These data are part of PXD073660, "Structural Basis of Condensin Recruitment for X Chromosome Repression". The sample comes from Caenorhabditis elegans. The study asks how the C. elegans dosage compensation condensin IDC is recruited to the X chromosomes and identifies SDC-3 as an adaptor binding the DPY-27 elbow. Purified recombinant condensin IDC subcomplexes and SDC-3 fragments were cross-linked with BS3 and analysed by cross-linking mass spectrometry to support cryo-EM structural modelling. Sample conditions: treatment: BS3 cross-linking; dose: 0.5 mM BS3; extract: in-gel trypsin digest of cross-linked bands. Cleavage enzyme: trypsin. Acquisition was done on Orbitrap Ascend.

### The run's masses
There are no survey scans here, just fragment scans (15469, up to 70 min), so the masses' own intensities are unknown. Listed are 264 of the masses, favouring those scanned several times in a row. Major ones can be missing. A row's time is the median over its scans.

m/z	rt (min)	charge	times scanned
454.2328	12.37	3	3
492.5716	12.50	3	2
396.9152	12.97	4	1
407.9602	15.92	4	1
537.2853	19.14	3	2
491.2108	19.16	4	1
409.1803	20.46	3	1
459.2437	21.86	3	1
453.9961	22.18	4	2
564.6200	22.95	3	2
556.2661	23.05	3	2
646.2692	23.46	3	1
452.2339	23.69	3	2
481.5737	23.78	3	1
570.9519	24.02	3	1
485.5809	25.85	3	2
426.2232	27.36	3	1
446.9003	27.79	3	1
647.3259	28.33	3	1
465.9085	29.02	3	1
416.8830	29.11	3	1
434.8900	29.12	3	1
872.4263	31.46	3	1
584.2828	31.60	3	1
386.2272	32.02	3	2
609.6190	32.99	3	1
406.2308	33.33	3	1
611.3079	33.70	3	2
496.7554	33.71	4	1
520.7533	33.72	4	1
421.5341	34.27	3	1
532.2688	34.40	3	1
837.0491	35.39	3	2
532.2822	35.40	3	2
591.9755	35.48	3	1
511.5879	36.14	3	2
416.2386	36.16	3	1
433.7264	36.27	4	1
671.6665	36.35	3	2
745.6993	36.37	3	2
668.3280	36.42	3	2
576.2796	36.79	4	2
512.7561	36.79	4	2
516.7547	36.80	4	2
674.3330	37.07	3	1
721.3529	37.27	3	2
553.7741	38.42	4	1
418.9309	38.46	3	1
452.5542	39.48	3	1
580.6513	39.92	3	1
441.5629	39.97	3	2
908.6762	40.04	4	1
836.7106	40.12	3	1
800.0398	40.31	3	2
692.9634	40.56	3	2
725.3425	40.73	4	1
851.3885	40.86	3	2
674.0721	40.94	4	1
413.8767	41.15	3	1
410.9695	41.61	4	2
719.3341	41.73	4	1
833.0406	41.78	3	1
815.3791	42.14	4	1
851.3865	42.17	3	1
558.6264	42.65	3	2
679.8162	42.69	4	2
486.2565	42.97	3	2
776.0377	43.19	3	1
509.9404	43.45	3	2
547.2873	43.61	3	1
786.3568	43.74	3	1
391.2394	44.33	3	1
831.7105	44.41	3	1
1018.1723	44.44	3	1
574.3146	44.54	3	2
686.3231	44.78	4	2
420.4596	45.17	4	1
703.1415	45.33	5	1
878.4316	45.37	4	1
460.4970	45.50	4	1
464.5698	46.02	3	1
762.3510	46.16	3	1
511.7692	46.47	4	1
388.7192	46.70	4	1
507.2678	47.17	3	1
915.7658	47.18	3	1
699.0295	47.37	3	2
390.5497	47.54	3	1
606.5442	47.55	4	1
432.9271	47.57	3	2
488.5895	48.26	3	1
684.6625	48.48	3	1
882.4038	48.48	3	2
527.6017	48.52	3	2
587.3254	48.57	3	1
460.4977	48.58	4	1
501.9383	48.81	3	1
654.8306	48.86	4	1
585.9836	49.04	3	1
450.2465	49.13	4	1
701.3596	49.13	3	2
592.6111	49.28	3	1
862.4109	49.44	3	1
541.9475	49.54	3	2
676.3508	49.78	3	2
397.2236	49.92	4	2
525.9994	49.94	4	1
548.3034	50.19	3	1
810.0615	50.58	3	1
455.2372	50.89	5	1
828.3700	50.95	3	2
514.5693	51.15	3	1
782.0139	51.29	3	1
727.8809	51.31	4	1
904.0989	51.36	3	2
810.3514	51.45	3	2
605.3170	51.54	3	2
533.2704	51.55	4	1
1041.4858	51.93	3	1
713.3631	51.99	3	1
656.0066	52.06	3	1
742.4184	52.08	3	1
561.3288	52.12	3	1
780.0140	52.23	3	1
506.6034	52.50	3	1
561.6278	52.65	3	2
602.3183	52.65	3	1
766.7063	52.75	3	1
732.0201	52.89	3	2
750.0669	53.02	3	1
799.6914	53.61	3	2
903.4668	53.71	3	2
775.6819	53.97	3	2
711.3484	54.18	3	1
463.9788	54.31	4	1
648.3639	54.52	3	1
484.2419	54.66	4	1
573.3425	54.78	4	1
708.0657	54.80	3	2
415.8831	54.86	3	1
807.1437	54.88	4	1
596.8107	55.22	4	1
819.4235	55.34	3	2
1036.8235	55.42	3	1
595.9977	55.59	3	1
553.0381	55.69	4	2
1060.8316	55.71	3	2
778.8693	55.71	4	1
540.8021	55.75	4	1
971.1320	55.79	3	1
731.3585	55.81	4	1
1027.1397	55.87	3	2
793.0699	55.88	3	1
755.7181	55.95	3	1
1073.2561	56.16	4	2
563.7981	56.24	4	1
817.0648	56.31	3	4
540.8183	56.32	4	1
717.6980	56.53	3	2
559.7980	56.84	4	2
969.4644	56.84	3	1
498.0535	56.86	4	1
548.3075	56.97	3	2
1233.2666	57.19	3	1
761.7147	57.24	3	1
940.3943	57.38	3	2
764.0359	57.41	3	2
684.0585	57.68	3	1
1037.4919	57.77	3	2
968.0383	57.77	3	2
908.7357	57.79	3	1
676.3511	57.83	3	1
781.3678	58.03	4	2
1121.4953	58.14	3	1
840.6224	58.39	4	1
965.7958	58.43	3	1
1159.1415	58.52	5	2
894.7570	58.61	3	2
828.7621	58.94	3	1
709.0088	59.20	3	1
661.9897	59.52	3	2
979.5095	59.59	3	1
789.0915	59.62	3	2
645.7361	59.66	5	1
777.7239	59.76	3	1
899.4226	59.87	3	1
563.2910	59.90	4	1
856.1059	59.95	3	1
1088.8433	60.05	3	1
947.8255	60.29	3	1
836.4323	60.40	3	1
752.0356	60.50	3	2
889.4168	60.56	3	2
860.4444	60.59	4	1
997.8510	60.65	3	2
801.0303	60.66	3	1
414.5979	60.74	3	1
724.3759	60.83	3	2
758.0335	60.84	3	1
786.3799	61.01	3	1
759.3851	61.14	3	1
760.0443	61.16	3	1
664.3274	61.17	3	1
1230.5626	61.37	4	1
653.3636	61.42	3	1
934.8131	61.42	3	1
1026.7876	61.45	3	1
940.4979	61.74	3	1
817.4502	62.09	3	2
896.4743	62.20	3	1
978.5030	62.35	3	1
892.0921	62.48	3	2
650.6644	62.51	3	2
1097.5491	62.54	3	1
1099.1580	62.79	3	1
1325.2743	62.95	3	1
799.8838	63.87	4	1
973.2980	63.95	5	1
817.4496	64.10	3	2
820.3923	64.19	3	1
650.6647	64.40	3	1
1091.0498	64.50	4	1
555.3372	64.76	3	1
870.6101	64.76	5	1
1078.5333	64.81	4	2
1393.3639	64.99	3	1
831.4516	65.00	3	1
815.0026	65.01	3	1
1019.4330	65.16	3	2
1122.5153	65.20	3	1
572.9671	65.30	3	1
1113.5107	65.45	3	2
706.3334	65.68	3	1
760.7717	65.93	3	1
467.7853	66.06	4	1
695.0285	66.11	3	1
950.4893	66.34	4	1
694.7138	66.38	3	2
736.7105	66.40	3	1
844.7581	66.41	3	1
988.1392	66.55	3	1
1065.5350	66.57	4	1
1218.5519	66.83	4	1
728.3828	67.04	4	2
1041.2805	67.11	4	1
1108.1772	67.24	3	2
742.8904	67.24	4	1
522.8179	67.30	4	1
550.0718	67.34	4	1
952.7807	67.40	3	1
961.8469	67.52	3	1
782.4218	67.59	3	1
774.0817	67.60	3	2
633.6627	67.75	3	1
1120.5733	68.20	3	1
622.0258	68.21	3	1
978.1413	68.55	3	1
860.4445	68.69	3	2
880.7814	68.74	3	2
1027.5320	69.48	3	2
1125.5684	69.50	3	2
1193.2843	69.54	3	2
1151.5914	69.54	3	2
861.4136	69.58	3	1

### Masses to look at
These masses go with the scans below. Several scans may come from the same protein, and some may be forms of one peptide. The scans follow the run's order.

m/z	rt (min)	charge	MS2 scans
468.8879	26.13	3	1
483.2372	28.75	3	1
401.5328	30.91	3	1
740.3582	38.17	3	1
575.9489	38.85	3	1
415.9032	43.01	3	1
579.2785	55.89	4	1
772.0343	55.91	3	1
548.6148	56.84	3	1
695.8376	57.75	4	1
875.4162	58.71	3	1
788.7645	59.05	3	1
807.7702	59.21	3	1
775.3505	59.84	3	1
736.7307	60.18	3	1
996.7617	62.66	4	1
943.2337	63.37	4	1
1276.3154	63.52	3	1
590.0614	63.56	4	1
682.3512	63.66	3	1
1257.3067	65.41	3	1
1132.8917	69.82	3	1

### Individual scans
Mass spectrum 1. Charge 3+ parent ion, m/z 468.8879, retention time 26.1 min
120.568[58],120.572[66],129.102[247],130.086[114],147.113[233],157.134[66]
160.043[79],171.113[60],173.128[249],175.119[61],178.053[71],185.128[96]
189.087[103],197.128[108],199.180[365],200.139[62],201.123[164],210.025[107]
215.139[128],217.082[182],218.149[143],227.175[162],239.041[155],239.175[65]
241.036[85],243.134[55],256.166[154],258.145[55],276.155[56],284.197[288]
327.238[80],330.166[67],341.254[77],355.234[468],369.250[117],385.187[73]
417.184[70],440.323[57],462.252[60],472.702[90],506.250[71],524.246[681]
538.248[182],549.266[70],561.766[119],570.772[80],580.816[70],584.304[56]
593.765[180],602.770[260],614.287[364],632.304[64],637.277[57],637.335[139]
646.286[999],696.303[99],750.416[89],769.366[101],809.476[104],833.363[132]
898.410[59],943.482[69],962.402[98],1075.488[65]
Marked peaks: y1 147.113, y2 276.155, y4 549.266, y5 696.303, y6 833.363, y6²⁺ 417.184, y7 962.402, y8 1075.488, y8²⁺ 538.248, y9²⁺ 602.770, y10²⁺ 646.286, b2 201.123, b3 330.166, y1-H2O 129.102, y1-NH3 130.086, y2-H2O 258.145, y5-CH4SO 632.304, y6-CH4SO 769.366, y6-CH4SO²⁺ 385.187, y7-CH4SO 898.410, y7-H2O²⁺ 472.702, y8-CH4SO²⁺ 506.250, y9-CH4SO²⁺ 570.772, y9-H2O²⁺ 593.765, y10-CH4SO²⁺ 614.287, y10-H2O²⁺ 637.277, a2 173.128
Top hit: LSELEHM(+15.99)C(+57.02)LEK (high, 99%)

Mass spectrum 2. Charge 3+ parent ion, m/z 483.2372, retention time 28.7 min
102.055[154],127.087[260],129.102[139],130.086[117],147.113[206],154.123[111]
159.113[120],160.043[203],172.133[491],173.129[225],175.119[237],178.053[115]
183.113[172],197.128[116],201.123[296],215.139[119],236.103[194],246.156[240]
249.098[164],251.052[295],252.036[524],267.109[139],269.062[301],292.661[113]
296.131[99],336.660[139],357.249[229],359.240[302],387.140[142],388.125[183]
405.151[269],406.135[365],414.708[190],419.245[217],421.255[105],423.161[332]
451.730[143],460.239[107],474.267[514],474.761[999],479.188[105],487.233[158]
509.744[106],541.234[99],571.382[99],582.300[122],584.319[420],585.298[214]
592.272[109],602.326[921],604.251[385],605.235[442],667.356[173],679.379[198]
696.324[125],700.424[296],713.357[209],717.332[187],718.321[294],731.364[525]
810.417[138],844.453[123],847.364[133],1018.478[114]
Marked peaks: y1 175.119, y2 246.156, y3 359.240, y4 474.267, y5 602.326, y6 731.364, y7 844.453, b5 604.251, b6 717.332, y5-H2O 584.319, y5-NH3 585.298, y5-H2O²⁺ 292.661, y6-H2O 713.357, immonium E 102.055
Top hit: DRM(+15.99)GQLEQDIAR (high, 99%)

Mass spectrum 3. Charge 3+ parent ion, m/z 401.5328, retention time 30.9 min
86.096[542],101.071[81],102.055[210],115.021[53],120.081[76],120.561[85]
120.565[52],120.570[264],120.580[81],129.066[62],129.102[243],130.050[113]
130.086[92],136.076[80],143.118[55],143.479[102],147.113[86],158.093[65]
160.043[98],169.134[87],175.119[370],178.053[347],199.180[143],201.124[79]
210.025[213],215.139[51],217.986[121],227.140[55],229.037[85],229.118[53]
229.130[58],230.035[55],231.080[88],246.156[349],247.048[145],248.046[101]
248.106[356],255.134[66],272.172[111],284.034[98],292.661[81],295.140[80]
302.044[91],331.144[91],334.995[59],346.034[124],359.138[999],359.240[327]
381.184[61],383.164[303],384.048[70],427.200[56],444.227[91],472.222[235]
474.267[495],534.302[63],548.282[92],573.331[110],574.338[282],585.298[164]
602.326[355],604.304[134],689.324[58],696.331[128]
Against scan 2, the neutral mass is about 245.11 Da lighter. The peaks in common include scan 2's y1, y2, y3, y4 and y5. Shifted by that mass: that scan's b5 to 359.138 (b3 here), b6 to 472.222 (b4 here).
Marked peaks: y1 175.119, y2 246.156, y3 359.240, y4 474.267, y5 602.326, b2 231.080, b3 359.138, b4 472.222, y1-NH3 158.093, y2-NH3 229.130, y5-NH3 585.298, y5-H2O²⁺ 292.661, a3 331.144, a4 444.227, DI-CO internal 201.124, DI internal 229.118, immonium L/I 86.096, immonium Q 101.071, immonium E 102.055
Top hit: (+42.01)-MGQLEQDIAR (fairly high, 90%)

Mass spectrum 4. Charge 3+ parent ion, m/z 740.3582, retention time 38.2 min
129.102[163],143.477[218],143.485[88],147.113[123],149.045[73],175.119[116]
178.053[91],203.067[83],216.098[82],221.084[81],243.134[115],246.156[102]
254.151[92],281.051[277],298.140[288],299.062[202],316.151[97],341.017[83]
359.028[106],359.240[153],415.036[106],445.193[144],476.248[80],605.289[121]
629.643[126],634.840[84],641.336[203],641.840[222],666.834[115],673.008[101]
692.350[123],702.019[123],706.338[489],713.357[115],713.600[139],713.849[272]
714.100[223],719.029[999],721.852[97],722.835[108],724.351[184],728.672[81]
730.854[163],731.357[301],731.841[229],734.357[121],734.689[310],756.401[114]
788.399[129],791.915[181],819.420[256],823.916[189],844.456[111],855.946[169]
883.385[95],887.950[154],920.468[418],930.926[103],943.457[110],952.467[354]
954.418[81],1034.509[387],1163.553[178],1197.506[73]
Compared with scan 2, the neutral mass is about 771.36 Da heavier. Shared peaks include that scan's y1, y2, y3 and y7.
Marked peaks: y1 175.119, y2 246.156, y3 359.240, y7 844.456, y11²⁺ 666.834, y12²⁺ 724.351, y13²⁺ 788.399, y14²⁺ 823.916, y15²⁺ 887.950, y16²⁺ 952.467, y17³⁺ 673.008, y18³⁺ 702.019, b2 203.067, b3 316.151, b4 445.193, b16²⁺ 930.926, y6-H2O 713.357, y11-CH4SO²⁺ 634.840, y12-CH4SO²⁺ 692.350, y13-CH4SO²⁺ 756.401, y14-CH4SO²⁺ 791.915, y15-CH4SO²⁺ 855.946, y16-CH4SO²⁺ 920.468, y16-H2O²⁺ 943.457, b3-H2O 298.140, parent-CH4SO³⁺ 719.029, parent-H2O³⁺ 734.357, parent-NH3³⁺ 734.689
Top hit: DSIEQAKDRM(+15.99)GQLEQDIAR (fairly high, 90%)

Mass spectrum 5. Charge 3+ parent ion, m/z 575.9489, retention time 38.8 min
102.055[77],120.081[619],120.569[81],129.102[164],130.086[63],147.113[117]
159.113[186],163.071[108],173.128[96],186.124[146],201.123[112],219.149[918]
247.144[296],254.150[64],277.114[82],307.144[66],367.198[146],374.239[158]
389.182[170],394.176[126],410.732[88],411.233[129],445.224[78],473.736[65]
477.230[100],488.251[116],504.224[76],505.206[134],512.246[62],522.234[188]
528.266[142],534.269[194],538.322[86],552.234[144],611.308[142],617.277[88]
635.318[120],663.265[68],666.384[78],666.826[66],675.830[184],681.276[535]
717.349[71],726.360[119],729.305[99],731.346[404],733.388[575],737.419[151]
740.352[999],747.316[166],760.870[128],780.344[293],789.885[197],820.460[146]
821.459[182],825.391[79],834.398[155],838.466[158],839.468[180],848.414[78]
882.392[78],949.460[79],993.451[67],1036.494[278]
Marked peaks: y1 147.113, y3²⁺ 159.113, y4 374.239, y7 733.388, y7²⁺ 367.198, y8 848.414, y9 949.460, y10 1036.494, y12²⁺ 611.308, y13²⁺ 675.830, y14²⁺ 740.352, y15²⁺ 789.885, b2 247.144, b9 993.451, y1-H2O 129.102, y1-NH3 130.086, y13-H2O²⁺ 666.826, y14-H2O²⁺ 731.346, a2 219.149, GK internal 186.124, immonium E 102.055, immonium F 120.081
Top hit: FVEEGKSTDPFDGGIK (high, 99%)

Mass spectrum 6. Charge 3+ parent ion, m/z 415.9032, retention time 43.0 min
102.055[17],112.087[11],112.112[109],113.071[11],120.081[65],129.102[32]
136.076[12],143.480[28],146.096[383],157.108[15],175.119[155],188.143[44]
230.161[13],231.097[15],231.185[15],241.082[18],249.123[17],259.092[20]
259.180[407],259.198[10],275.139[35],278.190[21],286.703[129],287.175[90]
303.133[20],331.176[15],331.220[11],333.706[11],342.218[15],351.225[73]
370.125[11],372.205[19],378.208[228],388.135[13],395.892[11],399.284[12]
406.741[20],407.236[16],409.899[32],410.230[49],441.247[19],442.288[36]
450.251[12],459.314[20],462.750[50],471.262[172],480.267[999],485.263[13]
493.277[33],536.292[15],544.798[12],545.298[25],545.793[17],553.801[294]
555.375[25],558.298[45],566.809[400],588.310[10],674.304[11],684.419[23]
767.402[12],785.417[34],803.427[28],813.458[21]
Marked peaks: y1 175.119, y2 331.220, y3 459.314, y3²⁺ 230.161, y4²⁺ 286.703, y5²⁺ 351.225, y7²⁺ 480.267, y8²⁺ 553.801, b2 287.175, b5 674.304, b8²⁺ 536.292, y1-H2O 157.108, y3-NH3 442.288, y4-NH3 555.375, y4-NH3²⁺ 278.190, y5-NH3 684.419, y5-H2O²⁺ 342.218, y6-NH3 813.458, y6-H2O²⁺ 406.741, y6-NH3²⁺ 407.236, y7-H2O²⁺ 471.262, y8-H2O²⁺ 544.798, a1 112.112, a2 259.180, parent-H2O³⁺ 409.899, parent-NH3³⁺ 410.230, EE-CO internal 231.097, EE-H2O internal 241.082, EE internal 259.092, EEE-H2O internal 370.125, EEE internal 388.135, immonium E 102.055, immonium R-NH3 112.087, immonium F 120.081
Top hit: (+26.02)-IFEEEIKRR (fairly high, 90%)

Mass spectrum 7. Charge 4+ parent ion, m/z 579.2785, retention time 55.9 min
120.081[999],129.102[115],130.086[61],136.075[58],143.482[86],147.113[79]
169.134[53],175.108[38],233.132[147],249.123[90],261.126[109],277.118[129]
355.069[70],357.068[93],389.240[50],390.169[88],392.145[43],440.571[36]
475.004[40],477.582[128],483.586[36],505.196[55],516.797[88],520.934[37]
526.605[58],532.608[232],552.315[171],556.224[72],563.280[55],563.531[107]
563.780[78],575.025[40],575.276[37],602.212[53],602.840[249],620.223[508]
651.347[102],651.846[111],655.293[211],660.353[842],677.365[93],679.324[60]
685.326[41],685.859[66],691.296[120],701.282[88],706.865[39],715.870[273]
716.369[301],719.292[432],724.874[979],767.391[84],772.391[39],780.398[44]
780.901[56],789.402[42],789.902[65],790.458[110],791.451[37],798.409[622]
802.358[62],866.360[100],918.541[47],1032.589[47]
Marked peaks: y1 147.113, y3 389.240, y5 677.365, y7 918.541, y8 1032.589, y8²⁺ 516.797, y9²⁺ 552.315, y10²⁺ 602.840, y11²⁺ 660.353, y11³⁺ 440.571, y12²⁺ 724.874, y12³⁺ 483.586, y13²⁺ 798.409, y13³⁺ 532.608, y17³⁺ 685.326, b2 261.126, b3 390.169, b4 505.196, b5 620.223, b6 719.292, b7 866.360, y1-H2O 129.102, y1-NH3 130.086, y11-H2O²⁺ 651.347, y11-NH3²⁺ 651.846, y12-H2O²⁺ 715.870, y13-H2O²⁺ 789.402, y13-NH3²⁺ 789.902, b5-CH4SO 556.224, b5-H2O 602.212, b6-CH4SO 655.293, b6-H2O 701.282, b7-CH4SO 802.358, a2 233.132, a6 691.296, parent-CH4SO⁴⁺ 563.280, parent-NH3⁴⁺ 575.025, FE-CO internal 249.123, FE internal 277.118, FED internal 392.145, immonium F 120.081, parent-CH4SO⁴⁺ isotope 563.531, parent-CH4SO⁴⁺ 2nd isotope 563.780, parent-NH3⁴⁺ isotope 575.276, y12-H2O²⁺ isotope 716.369
Top hit: M(+15.99)LEDDVFEDTANKIC(+57.02)KLEK (high, 99%)

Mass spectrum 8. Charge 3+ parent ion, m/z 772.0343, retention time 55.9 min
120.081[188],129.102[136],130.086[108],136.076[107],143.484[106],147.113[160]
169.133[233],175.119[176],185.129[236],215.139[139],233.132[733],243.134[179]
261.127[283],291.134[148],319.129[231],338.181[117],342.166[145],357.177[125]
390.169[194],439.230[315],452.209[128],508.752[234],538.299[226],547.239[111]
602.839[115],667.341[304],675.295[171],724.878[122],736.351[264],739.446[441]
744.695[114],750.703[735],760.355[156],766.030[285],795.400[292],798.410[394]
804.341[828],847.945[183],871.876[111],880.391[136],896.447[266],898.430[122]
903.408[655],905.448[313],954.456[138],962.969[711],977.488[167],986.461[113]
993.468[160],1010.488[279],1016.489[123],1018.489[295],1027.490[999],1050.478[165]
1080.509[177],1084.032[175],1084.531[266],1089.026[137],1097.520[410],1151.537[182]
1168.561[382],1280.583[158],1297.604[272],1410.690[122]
Same neutral mass as scan 7, at another charge and at about the same time. Recurring here: scan 7's b2, b3, y1, y10²⁺, y12²⁺ and y13²⁺.
Marked peaks: y1 147.113, y10²⁺ 602.839, y12²⁺ 724.878, y13²⁺ 798.410, y14²⁺ 847.945, y15²⁺ 905.448, y16²⁺ 962.969, y17²⁺ 1027.490, y18²⁺ 1084.032, b2 261.127, b3 390.169, y1-H2O 129.102, y1-NH3 130.086, y15-H2O²⁺ 896.447, y16-NH3²⁺ 954.456, y17-H2O²⁺ 1018.489, a2 233.132, parent-CH4SO³⁺ 750.703, parent-H2O³⁺ 766.030, immonium F 120.081, y18²⁺ isotope 1084.531
Top hit: M(+15.99)LEDDVFEDTANKIC(+57.02)KLEK (high, 99%)

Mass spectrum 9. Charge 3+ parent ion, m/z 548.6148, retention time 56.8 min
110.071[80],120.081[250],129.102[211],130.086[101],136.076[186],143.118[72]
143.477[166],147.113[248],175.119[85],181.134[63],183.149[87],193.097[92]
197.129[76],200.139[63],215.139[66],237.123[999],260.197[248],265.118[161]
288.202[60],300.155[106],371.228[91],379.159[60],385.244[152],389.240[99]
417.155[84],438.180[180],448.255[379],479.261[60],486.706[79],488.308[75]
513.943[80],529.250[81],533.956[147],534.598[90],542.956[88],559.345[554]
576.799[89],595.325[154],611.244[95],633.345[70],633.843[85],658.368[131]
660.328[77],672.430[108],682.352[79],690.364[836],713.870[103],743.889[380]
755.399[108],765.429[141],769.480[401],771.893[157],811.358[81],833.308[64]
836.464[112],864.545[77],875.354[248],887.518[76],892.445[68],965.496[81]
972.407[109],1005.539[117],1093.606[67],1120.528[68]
Marked peaks: y1 147.113, y2 260.197, y3 389.240, y4 488.308, y5 559.345, y6 672.430, y7 769.480, y7²⁺ 385.244, y10²⁺ 576.799, y11²⁺ 633.345, y12²⁺ 690.364, y13²⁺ 771.893, b2 265.118, b3 379.159, b7 875.354, b8 972.407, y1-H2O 129.102, y1-NH3 130.086, y3-H2O 371.228, y12-CH4SO²⁺ 658.368, b7-CH4SO 811.358, a2 237.123, AVE internal 300.155, immonium Y 136.076, y11²⁺ isotope 633.843
Top hit: TYNIM(+15.99)VDPIAVEIK and a sodium ion in place of a proton (+21.982 Da), position not fixed by the fragments (fairly high, 90%)

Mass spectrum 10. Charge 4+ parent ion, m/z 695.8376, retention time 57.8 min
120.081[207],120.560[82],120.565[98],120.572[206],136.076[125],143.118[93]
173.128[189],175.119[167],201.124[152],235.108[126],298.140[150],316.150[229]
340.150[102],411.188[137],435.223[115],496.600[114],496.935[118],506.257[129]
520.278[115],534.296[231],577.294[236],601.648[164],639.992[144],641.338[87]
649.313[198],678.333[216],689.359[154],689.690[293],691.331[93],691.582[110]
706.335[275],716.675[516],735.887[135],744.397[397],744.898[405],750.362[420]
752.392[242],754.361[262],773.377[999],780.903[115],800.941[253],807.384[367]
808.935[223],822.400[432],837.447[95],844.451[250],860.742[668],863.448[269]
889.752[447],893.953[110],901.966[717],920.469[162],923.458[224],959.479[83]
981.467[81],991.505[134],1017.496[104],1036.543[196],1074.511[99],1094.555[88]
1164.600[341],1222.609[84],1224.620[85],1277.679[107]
Marked peaks: y1 175.119, y12²⁺ 744.397, y12³⁺ 496.600, y13²⁺ 800.941, y13³⁺ 534.296, y15²⁺ 901.966, y15³⁺ 601.648, y16²⁺ 959.479, y16³⁺ 639.992, y17³⁺ 678.333, y18²⁺ 1074.511, y18³⁺ 716.675, y20³⁺ 773.377, y21³⁺ 822.400, y22³⁺ 860.742, y23³⁺ 889.752, b2 201.124, b3 316.150, y12-NH3²⁺ 735.887, b3-H2O 298.140, a2 173.128, parent-H2O⁴⁺ 691.331, parent-NH3⁴⁺ 691.582, immonium F 120.081, y12³⁺ isotope 496.935, y12²⁺ isotope 744.898
Top hit: LSDFGLDDDSDLPEFNRFPPATRR (high, 99%)

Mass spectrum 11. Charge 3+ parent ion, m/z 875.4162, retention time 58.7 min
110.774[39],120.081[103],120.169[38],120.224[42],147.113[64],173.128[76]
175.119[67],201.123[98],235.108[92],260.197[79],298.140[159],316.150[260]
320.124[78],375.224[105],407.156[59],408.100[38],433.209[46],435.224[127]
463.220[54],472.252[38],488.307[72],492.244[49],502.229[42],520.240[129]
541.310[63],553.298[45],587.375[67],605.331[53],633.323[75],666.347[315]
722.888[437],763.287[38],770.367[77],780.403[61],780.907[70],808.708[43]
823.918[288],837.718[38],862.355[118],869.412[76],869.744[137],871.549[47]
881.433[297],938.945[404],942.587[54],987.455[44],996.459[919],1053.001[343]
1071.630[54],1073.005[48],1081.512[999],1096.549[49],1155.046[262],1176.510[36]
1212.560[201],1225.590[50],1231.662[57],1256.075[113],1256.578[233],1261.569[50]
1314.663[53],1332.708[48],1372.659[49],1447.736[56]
Against scan 10, the neutral mass is about 156.09 Da lighter. Shared peaks include scan 10's b2, b3 and y1. Shifted by that mass, divided by the ion's charge: scan 10's y12²⁺ to 666.347 (y11²⁺ here), y13²⁺ to 722.888 (y12²⁺ here), y15²⁺ to 823.918 (y14²⁺ here), y16²⁺ to 881.433 (y15²⁺ here), y18²⁺ to 996.459 (y17²⁺ here).
Marked peaks: y1 175.119, y5 541.310, y9²⁺ 553.298, y11²⁺ 666.347, y12²⁺ 722.888, y13²⁺ 780.403, y14²⁺ 823.918, y15²⁺ 881.433, y16²⁺ 938.945, y17²⁺ 996.459, y18²⁺ 1053.001, y19²⁺ 1081.512, y20²⁺ 1155.046, y20³⁺ 770.367, y21²⁺ 1212.560, y21³⁺ 808.708, y22²⁺ 1256.075, y22³⁺ 837.718, b2 201.123, b3 316.150, b4 463.220, b5 520.240, b6 633.323, y11-NH3 1314.663, y17-H2O²⁺ 987.455, y19-NH3²⁺ 1073.005, b3-H2O 298.140, b5-H2O 502.229, a2 173.128, a4 435.224, a5 492.244, a6 605.331, parent-H2O³⁺ 869.412, parent-NH3³⁺ 869.744, DFG internal 320.124, SDFG internal 407.156, DFGL internal 433.209, immonium F 120.081, y13²⁺ isotope 780.907, y22²⁺ isotope 1256.578
Top hit: LSDFGLDDDSDLPEFNRFPPATR (high, 99%)

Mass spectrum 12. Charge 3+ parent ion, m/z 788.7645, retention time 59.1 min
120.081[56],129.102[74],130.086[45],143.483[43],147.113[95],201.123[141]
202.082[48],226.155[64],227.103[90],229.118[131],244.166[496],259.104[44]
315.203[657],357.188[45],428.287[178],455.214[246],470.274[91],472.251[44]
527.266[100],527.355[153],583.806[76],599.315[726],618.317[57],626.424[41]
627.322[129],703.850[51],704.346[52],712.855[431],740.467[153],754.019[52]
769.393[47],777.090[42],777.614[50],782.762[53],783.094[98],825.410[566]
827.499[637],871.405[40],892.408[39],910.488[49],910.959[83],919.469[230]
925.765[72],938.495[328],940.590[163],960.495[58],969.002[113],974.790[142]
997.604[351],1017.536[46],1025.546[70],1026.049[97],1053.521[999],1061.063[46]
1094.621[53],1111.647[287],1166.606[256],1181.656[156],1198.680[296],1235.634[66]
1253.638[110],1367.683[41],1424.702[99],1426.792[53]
Marked peaks: y1 147.113, y2 244.166, y3 315.203, y4 428.287, y5 527.355, y6 626.424, y7 740.467, y8 827.499, y9 940.590, y10 997.604, y11 1111.647, y12 1198.680, y14 1426.792, b3 357.188, b4 470.274, b5 599.315, b7 825.410, b8 938.495, b9 1053.521, b9²⁺ 527.266, b10 1166.606, b10²⁺ 583.806, b11 1253.638, b11²⁺ 627.322, b12 1367.683, b13 1424.702, b13²⁺ 712.855, b14²⁺ 769.393, b17²⁺ 919.469, b18²⁺ 969.002, b19²⁺ 1025.546, b20²⁺ 1061.063, y1-H2O 129.102, y1-NH3 130.086, y2-H2O 226.155, y11-NH3 1094.621, y12-NH3 1181.656, b11-H2O 1235.634, b11-H2O²⁺ 618.317, b13-H2O²⁺ 703.850, b13-NH3²⁺ 704.346, b17-NH3²⁺ 910.959, b18-NH3²⁺ 960.495, parent-H2O³⁺ 782.762, parent-NH3³⁺ 783.094, LS internal 201.123, SN internal 202.082, EP internal 227.103, ID internal 229.118, SNG internal 259.104, PEID internal 455.214, b19²⁺ isotope 1026.049
Top hit: RAEIEPEIDLSNGLSNVVIAPK (high, 99%)

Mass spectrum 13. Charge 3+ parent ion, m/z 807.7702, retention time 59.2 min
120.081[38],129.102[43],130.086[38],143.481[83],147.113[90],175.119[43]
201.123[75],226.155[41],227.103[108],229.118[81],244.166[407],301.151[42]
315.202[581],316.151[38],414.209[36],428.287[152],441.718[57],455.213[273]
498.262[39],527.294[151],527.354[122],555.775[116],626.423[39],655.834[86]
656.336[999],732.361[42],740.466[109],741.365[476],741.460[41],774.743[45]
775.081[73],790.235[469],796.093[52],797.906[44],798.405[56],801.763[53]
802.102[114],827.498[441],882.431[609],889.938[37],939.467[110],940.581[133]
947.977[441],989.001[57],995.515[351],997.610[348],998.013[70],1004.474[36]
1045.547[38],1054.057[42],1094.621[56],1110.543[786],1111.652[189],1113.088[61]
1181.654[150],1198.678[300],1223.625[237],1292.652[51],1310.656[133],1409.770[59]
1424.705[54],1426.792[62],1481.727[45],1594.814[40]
Marked peaks: y1 147.113, y2 244.166, y3 315.202, y4 428.287, y5 527.354, y6 626.423, y7 740.466, y8 827.498, y9 940.581, y10 997.610, y11 1111.652, y12 1198.678, y14 1426.792, b3 414.209, b4 527.294, b5 656.336, b7 882.431, b7²⁺ 441.718, b8 995.515, b8²⁺ 498.262, b9 1110.543, b9²⁺ 555.775, b10 1223.625, b11 1310.656, b11²⁺ 655.834, b12 1424.705, b13 1481.727, b13²⁺ 741.365, b14 1594.814, b14²⁺ 797.906, b17²⁺ 947.977, b19²⁺ 1054.057, y1-H2O 129.102, y1-NH3 130.086, y2-H2O 226.155, y11-NH3 1094.621, y12-NH3 1181.654, y14-NH3 1409.770, b11-H2O 1292.652, b13-H2O²⁺ 732.361, b16-NH3²⁺ 889.938, b17-NH3²⁺ 939.467, b18-NH3²⁺ 989.001, b19-NH3²⁺ 1045.547, parent-H2O³⁺ 801.763, parent-NH3³⁺ 802.102, LS internal 201.123, EP internal 227.103, ID internal 229.118, SNV internal 301.151, DLS internal 316.151, PEID internal 455.213, b14²⁺ isotope 798.405
Top hit: RAE(+57.02)IEPEIDLSNGLSNVVIAPK (low, 45%); (+57.02)-RAEIEPEIDLSNGLSNVVIAPK (very low, 10%)
The fragments leave the site open.

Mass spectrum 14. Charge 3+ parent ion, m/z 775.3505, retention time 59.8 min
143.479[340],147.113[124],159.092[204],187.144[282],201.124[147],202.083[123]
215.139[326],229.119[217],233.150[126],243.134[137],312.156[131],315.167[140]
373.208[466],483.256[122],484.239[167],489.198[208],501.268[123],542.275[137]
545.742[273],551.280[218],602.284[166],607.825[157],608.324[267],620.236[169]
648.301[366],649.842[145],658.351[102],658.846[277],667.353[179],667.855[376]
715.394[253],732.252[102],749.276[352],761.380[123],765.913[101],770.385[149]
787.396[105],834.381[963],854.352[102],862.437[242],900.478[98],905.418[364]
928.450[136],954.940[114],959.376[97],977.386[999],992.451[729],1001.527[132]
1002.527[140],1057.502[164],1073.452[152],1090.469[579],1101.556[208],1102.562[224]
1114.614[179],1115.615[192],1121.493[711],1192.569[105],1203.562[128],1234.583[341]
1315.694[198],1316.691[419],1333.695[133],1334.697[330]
Marked peaks: y1 147.113, y3 373.208, y4 501.268, y5 648.301, y6 834.381, y7 905.418, y8 992.451, y9 1121.493, y10 1234.583, b6 620.236, b7 749.276, b9 977.386, b10 1090.469, b11 1203.562, y4-H2O 483.256, y4-NH3 484.239, y6-CH4SO 770.385, y8-CH4SO 928.450, y9-CH4SO 1057.502, b7-NH3 732.252, b9-H2O 959.376, b10-NH3 1073.452, LD-CO internal 201.124, EL-CO internal 215.139, LD internal 229.119, EL internal 243.134, immonium W 159.092
Top hit: TM(+15.99)ADNAELDIIESAWM(+15.99)QPEK (high, 99%)

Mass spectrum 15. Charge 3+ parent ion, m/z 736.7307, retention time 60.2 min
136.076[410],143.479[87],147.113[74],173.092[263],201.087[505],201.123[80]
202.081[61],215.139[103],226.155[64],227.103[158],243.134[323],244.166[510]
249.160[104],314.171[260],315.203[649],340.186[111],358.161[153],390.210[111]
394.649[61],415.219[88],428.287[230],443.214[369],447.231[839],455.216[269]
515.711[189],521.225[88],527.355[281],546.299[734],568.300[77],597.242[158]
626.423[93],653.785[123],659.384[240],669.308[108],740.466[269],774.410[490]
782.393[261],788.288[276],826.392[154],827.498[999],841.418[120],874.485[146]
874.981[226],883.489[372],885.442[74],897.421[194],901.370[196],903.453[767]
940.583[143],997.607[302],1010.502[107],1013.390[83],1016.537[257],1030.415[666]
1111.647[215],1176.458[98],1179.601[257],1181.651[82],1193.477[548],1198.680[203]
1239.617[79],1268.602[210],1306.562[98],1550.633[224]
Compared with scan 12, this peptide measures about 156.10 Da lighter. Shared peaks include scan 12's y5, y6, y7, y8, y9, y10, y11 and y12. Shifted by that mass: that scan's b3 to 201.087 (b2 here), b4 to 314.171 (b3 here), b5 to 443.214 (b4 here), b7 to 669.308 (b6 here), b8 to 782.393 (b7 here).
Marked peaks: y1 147.113, y2 244.166, y3 315.203, y4 428.287, y5 527.355, y6 626.423, y7 740.466, y8 827.498, y9 940.583, y10 997.607, y11 1111.647, y12 1198.680, y17²⁺ 883.489, b2 201.087, b3 314.171, b4 443.214, b6 669.308, b7 782.393, b8 897.421, b9 1010.502, b12 1268.602, y2-H2O 226.155, y12-NH3 1181.651, y17-H2O²⁺ 874.485, y17-NH3²⁺ 874.981, a2 173.092, a4 415.219, LS internal 201.123, SN internal 202.081, EI-CO internal 215.139, EP internal 227.103, EI internal 243.134, IEP internal 340.186, EID internal 358.161, PEID internal 455.216, PEIDL internal 568.300
Top hit: AEIEPEIDLSNGLSNVVIAPK (high, 99%)
Apparently also in the isolation window: NPNEEGM(+15.99)LEYIEDIVGTNR (3+, m/z 737.01): y3 390.210, y4 447.231, y5 546.299, y6 659.384, y7 774.410, b7 788.288, b8 901.370, y8 903.453, y9 1016.537, b9 1030.415, y10 1179.601, b10 1193.477, b11 1306.562, b13 1550.633

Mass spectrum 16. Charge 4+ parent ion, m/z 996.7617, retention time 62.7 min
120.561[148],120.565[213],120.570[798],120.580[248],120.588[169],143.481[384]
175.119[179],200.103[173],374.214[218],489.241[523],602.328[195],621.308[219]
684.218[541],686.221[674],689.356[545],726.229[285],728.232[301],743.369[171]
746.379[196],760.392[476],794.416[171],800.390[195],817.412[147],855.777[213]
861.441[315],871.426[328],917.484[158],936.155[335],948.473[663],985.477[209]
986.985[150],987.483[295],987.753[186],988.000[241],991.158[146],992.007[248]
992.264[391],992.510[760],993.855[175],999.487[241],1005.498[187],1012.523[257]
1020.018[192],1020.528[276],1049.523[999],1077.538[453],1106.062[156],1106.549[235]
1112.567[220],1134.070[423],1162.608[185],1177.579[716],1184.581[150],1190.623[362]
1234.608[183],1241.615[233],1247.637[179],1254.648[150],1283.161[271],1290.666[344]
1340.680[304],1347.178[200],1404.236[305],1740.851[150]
Marked peaks: y1 175.119, y3 374.214, y4 489.241, y5 602.328, y6 689.356, y7 760.392, y8 861.441, y9 948.473, y10 1049.523, y11 1177.579, y12 1290.666, y35³⁺ 1247.637, b7 743.369, b11 1184.581, b13 1340.680, b22³⁺ 794.416, b26²⁺ 1404.236, parent-H2O⁴⁺ 992.264, parent-NH3⁴⁺ 992.510, AQ internal 200.103
Top hit: RSEADALAQLEVGEDVK(+58.01)GIDIINAQLQTSTASIDAQR (very low, 30%)

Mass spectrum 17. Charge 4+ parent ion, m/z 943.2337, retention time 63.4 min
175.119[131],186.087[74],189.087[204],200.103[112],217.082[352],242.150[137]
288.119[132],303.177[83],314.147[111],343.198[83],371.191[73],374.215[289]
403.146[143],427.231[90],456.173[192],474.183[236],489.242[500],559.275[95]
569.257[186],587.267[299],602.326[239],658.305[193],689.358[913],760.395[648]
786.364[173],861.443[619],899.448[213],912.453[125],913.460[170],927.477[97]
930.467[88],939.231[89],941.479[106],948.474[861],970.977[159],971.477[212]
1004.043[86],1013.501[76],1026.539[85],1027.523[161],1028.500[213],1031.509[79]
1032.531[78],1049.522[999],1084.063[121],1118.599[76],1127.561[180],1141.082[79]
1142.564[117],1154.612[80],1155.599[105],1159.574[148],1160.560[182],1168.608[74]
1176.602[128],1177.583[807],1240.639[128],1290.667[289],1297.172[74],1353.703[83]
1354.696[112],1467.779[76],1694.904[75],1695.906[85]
Marked peaks: y1 175.119, y2 303.177, y3 374.215, y4 489.242, y5 602.326, y6 689.358, y7 760.395, y8 861.443, y9 948.474, y10 1049.522, y11 1177.583, y12 1290.667, b2 217.082, b3 288.119, b4 403.146, b5 474.183, b6 587.267, b7 658.305, b8 786.364, b9 899.448, b11 1127.561, b18²⁺ 913.460, b19²⁺ 970.977, b20²⁺ 1027.523, b21²⁺ 1084.063, b22²⁺ 1141.082, b23²⁺ 1176.602, b24²⁺ 1240.639, b25²⁺ 1297.172, y9-H2O 930.467, y10-H2O 1031.509, y11-H2O 1159.574, y11-NH3 1160.560, b5-H2O 456.173, b6-H2O 569.257, a2 189.087, a6 559.275, NA internal 186.087, AQ internal 200.103, QL internal 242.150, NAQ internal 314.147, DVK internal 343.198, QLE internal 371.191, INAQ internal 427.231, b19²⁺ isotope 971.477
Top hit: SEADALAQLEVGEDVKGIDIINAQLQTSTASIDAQR (high, 99%)

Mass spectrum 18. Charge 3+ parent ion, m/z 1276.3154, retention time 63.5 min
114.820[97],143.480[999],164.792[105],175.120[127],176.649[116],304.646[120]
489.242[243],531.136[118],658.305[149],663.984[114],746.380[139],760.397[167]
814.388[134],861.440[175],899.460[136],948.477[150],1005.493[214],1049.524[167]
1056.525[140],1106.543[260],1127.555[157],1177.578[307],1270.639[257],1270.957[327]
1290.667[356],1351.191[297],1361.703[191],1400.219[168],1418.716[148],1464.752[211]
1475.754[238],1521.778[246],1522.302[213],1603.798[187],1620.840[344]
Marked peaks: y1 175.120, y4 489.242, y7 760.397, y8 861.440, y9 948.477, y10 1049.524, y11 1177.578, y12 1290.667, y13 1418.716, y15 1603.798, y26²⁺ 1400.219, y27²⁺ 1464.752, y30²⁺ 1620.840, b7 658.305, b9 899.460, b11 1127.555, parent-NH3³⁺ 1270.639
Top hit: SEADALAQLEVGEDVK(+57.02)GIDIINAQLQTSTASIDAQR (very low, 20%); SEADALAQLEVGEDVKGID(+57.02)IINAQLQTSTASIDAQR (very low, 5%); SEADALAQLEVGED(+57.02)VKGIDIINAQLQTSTASIDAQR (very low, 5%)
The fragments leave the site open.

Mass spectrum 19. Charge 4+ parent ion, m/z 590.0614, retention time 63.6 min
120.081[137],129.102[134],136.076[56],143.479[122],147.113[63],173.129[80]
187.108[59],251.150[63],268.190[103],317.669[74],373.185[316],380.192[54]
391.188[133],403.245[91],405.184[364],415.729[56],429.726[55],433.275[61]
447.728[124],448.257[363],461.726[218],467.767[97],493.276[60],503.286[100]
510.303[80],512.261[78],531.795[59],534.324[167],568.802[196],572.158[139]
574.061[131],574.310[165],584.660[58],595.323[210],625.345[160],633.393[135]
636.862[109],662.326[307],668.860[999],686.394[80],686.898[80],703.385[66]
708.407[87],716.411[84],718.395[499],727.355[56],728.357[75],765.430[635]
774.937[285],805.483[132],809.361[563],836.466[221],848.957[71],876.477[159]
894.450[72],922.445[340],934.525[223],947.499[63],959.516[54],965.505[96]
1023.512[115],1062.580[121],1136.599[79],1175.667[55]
Marked peaks: y1 147.113, y4 433.275, y5 534.324, y6 633.393, y8 876.477, y9 1023.512, y9²⁺ 512.261, y10 1136.599, y10²⁺ 568.802, y11²⁺ 625.345, y12²⁺ 668.860, y13²⁺ 718.395, y14²⁺ 774.937, y17²⁺ 965.505, b6 662.326, b7 809.361, b7²⁺ 405.184, b8 922.445, b8²⁺ 461.726, y9-CH4SO 959.516, y12-CH4SO²⁺ 636.862, y13-CH4SO²⁺ 686.394, a2 129.102, a8 894.450, parent-CH4SO⁴⁺ 574.061, VS internal 187.108, immonium Y 136.076, parent-CH4SO⁴⁺ isotope 574.310, y13-CH4SO²⁺ isotope 686.898
Top hit: GVRDYAM(+15.99)IVSLLM(+15.99)NEVTSAKK (high, 99%)

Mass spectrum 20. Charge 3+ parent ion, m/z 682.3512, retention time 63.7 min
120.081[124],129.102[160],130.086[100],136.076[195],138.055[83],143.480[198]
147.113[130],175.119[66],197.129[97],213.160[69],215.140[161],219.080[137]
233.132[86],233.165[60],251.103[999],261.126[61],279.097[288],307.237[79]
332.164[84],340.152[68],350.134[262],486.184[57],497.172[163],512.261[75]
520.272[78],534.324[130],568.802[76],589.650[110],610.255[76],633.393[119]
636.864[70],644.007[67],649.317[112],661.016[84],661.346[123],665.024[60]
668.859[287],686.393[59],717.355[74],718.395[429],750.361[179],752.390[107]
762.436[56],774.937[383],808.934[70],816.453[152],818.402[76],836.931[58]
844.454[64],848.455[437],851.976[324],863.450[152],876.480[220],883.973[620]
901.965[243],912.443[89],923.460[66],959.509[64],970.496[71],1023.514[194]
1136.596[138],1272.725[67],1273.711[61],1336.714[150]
Against scan 19, this peptide measures about 312.18 Da lighter. Shared peaks include that scan's y8, y9, y9²⁺, y10, y10²⁺, y12²⁺, y13²⁺ and y14²⁺. Moved by the same mass: that scan's b6 to 350.134 (b3 here), b7 to 497.172 (b4 here), b8 to 610.255 (b5 here).
Marked peaks: y1 147.113, y5 534.324, y6 633.393, y7 762.436, y8 876.480, y9 1023.514, y9²⁺ 512.261, y10 1136.596, y10²⁺ 568.802, y12 1336.714, y12²⁺ 668.859, y13²⁺ 718.395, y14²⁺ 774.937, y15²⁺ 848.455, y16²⁺ 883.973, y16³⁺ 589.650, y17³⁺ 644.007, b2 279.097, b3 350.134, b4 497.172, b5 610.255, y1-H2O 129.102, y1-NH3 130.086, y9-CH4SO 959.509, y12-CH4SO²⁺ 636.864, y13-CH4SO²⁺ 686.393, y15-CH4SO²⁺ 816.453, y16-CH4SO²⁺ 851.976, a2 251.103, parent-CH4SO³⁺ 661.016, IV internal 213.160, AM(+15.99) internal 219.080, M(+15.99)I-CO internal 233.132, M(+15.99)I internal 261.126, AM(+15.99)I internal 332.164, immonium Y 136.076, parent-CH4SO³⁺ isotope 661.346
Top hit: DYAM(+15.99)IVSLLM(+15.99)NEVTSAKK (high, 99%)

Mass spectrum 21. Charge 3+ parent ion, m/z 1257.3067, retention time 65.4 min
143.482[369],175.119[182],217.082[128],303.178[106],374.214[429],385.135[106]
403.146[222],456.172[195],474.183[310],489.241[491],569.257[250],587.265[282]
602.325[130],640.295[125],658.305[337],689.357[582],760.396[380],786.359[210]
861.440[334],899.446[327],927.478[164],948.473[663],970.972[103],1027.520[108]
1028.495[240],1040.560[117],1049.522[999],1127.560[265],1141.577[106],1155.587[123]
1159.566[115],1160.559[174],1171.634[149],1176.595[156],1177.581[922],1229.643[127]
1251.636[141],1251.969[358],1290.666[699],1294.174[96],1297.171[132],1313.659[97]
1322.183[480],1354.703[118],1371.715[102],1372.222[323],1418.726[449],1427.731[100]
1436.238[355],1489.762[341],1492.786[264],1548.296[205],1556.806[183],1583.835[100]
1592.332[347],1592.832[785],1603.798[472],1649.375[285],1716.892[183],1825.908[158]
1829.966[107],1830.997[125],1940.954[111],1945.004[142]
The same neutral mass as scan 17, in a different charge state, but 2 min later. Recurring here: scan 17's y5, y6, y7, y8, y9, y10, y11 and y12.
Marked peaks: y1 175.119, y2 303.178, y3 374.214, y4 489.241, y5 602.325, y6 689.357, y7 760.396, y8 861.440, y9 948.473, y10 1049.522, y11 1177.581, y12 1290.666, y13 1418.726, y14 1489.762, y15 1603.798, y16 1716.892, y17 1829.966, y18 1945.004, y22²⁺ 1171.634, y25²⁺ 1322.183, y26²⁺ 1371.715, y27²⁺ 1436.238, y28²⁺ 1492.786, y29²⁺ 1556.806, y30²⁺ 1592.332, b2 217.082, b4 403.146, b5 474.183, b6 587.265, b7 658.305, b8 786.359, b9 899.446, b10 1028.495, b11 1127.560, b18 1825.908, b19 1940.954, b19²⁺ 970.972, b20²⁺ 1027.520, b23²⁺ 1176.595, b25²⁺ 1297.171, y11-H2O 1159.566, y11-NH3 1160.559, y25-NH3²⁺ 1313.659, y27-NH3²⁺ 1427.731, y29-NH3²⁺ 1548.296, b4-H2O 385.135, b5-H2O 456.172, b6-H2O 569.257, b7-H2O 640.295, parent-NH3³⁺ 1251.636, parent-NH3³⁺ isotope 1251.969, y26²⁺ isotope 1372.222, y30²⁺ isotope 1592.832
Top hit: SEADALAQLEVGEDVKGIDIINAQLQTSTASIDAQR (high, 99%)

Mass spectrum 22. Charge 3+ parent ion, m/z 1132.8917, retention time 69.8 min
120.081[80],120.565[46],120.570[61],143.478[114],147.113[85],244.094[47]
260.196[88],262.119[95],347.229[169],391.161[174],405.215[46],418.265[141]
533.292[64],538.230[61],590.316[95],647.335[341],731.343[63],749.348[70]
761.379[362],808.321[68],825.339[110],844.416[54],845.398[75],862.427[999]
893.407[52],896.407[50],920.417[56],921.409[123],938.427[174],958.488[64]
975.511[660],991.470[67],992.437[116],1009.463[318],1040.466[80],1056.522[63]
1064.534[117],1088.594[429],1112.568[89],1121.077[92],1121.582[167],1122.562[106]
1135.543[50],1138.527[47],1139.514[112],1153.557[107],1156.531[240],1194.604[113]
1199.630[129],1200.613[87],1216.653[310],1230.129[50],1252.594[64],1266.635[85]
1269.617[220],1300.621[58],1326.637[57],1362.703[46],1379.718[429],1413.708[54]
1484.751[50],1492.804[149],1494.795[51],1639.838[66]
Marked peaks: y1 147.113, y2 260.196, y3 347.229, y4 418.265, y5 533.292, y6 590.316, y7 647.335, y8 761.379, y9 862.427, y10 975.511, y11 1088.594, y12 1216.653, y13 1379.718, y14 1492.804, y15 1639.838, y20²⁺ 1064.534, y21²⁺ 1121.077, y22²⁺ 1194.604, y23²⁺ 1230.129, b2 262.119, b3 391.161, b4 538.230, b7 825.339, b8 938.427, b9 1009.463, b10 1156.531, b11 1269.617, b12 1326.637, y9-H2O 844.416, y9-NH3 845.398, y10-NH3 958.488, y12-NH3 1199.630, y21-NH3²⁺ 1112.568, b7-NH3 808.321, b8-H2O 920.417, b9-NH3 992.437, b10-H2O 1138.527, b10-NH3 1139.514, b11-NH3 1252.594, NE internal 244.094, LYQ internal 405.215, immonium F 120.081, y21²⁺ isotope 1121.582
Top hit: FNEFSEALAFLGTTTQM(+15.99)LYQLITNGGDASLK (high, 99%)

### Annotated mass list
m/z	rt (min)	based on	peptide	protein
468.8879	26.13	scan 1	LSELEHM(+15.99)C(+57.02)LEK	dpy-27
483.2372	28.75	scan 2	DRM(+15.99)GQLEQDIAR	dpy-27
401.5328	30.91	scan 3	(+42.01)-MGQLEQDIAR	dpy-27
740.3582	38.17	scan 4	DSIEQAKDRM(+15.99)GQLEQDIAR	dpy-27
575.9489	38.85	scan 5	FVEEGKSTDPFDGGIK	dpy-27
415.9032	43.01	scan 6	(+26.02)-IFEEEIKRR	dpy-27
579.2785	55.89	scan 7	M(+15.99)LEDDVFEDTANKIC(+57.02)KLEK	dpy-27
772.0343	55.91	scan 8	M(+15.99)LEDDVFEDTANKIC(+57.02)KLEK	dpy-27
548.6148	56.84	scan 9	TYNIM(+15.99)VDPIAVEIK + a sodium ion in place of a proton (+21.982 Da) (site open)	dpy-27
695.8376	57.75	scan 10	LSDFGLDDDSDLPEFNRFPPATRR	dpy-27
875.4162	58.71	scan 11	LSDFGLDDDSDLPEFNRFPPATR	dpy-27
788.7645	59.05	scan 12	RAEIEPEIDLSNGLSNVVIAPK	dpy-27
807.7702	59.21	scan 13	RAE(+57.02)IEPEIDLSNGLSNVVIAPK (only a guess)	dpy-27, if the peptide is right
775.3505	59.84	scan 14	TM(+15.99)ADNAELDIIESAWM(+15.99)QPEK	dpy-27
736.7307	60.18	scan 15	AEIEPEIDLSNGLSNVVIAPK	dpy-27
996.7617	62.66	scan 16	RSEADALAQLEVGEDVK(+58.01)GIDIINAQLQTSTASIDAQR (only a guess)	dpy-27, if the peptide is right
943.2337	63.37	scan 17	SEADALAQLEVGEDVKGIDIINAQLQTSTASIDAQR	dpy-27
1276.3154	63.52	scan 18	SEADALAQLEVGEDVK(+57.02)GIDIINAQLQTSTASIDAQR (only a guess)	dpy-27, if the peptide is right
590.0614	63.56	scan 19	GVRDYAM(+15.99)IVSLLM(+15.99)NEVTSAKK	dpy-27
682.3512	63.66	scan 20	DYAM(+15.99)IVSLLM(+15.99)NEVTSAKK	dpy-27
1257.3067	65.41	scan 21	SEADALAQLEVGEDVKGIDIINAQLQTSTASIDAQR	dpy-27
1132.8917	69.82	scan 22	FNEFSEALAFLGTTTQM(+15.99)LYQLITNGGDASLK	dpy-27

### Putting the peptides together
- Scans 1, 2, 3, 4, 5, 6, 7, 8, 9, 10, 11, 12, 14, 15, 17, 19, 20, 21 and 22: 17 peptides of Chromosome condensation protein dpy-27 (dpy-27, P48996). These scans cover residues 916-934, 953-963, 965-1000, 1045-1064, 1112-1130, 1143-1163, 1183-1229, 1328-1341, 1348-1356, 1361-1382 and 1393-1416 of its 1469 residues. Scans 13, 16 and 18 may belong here too.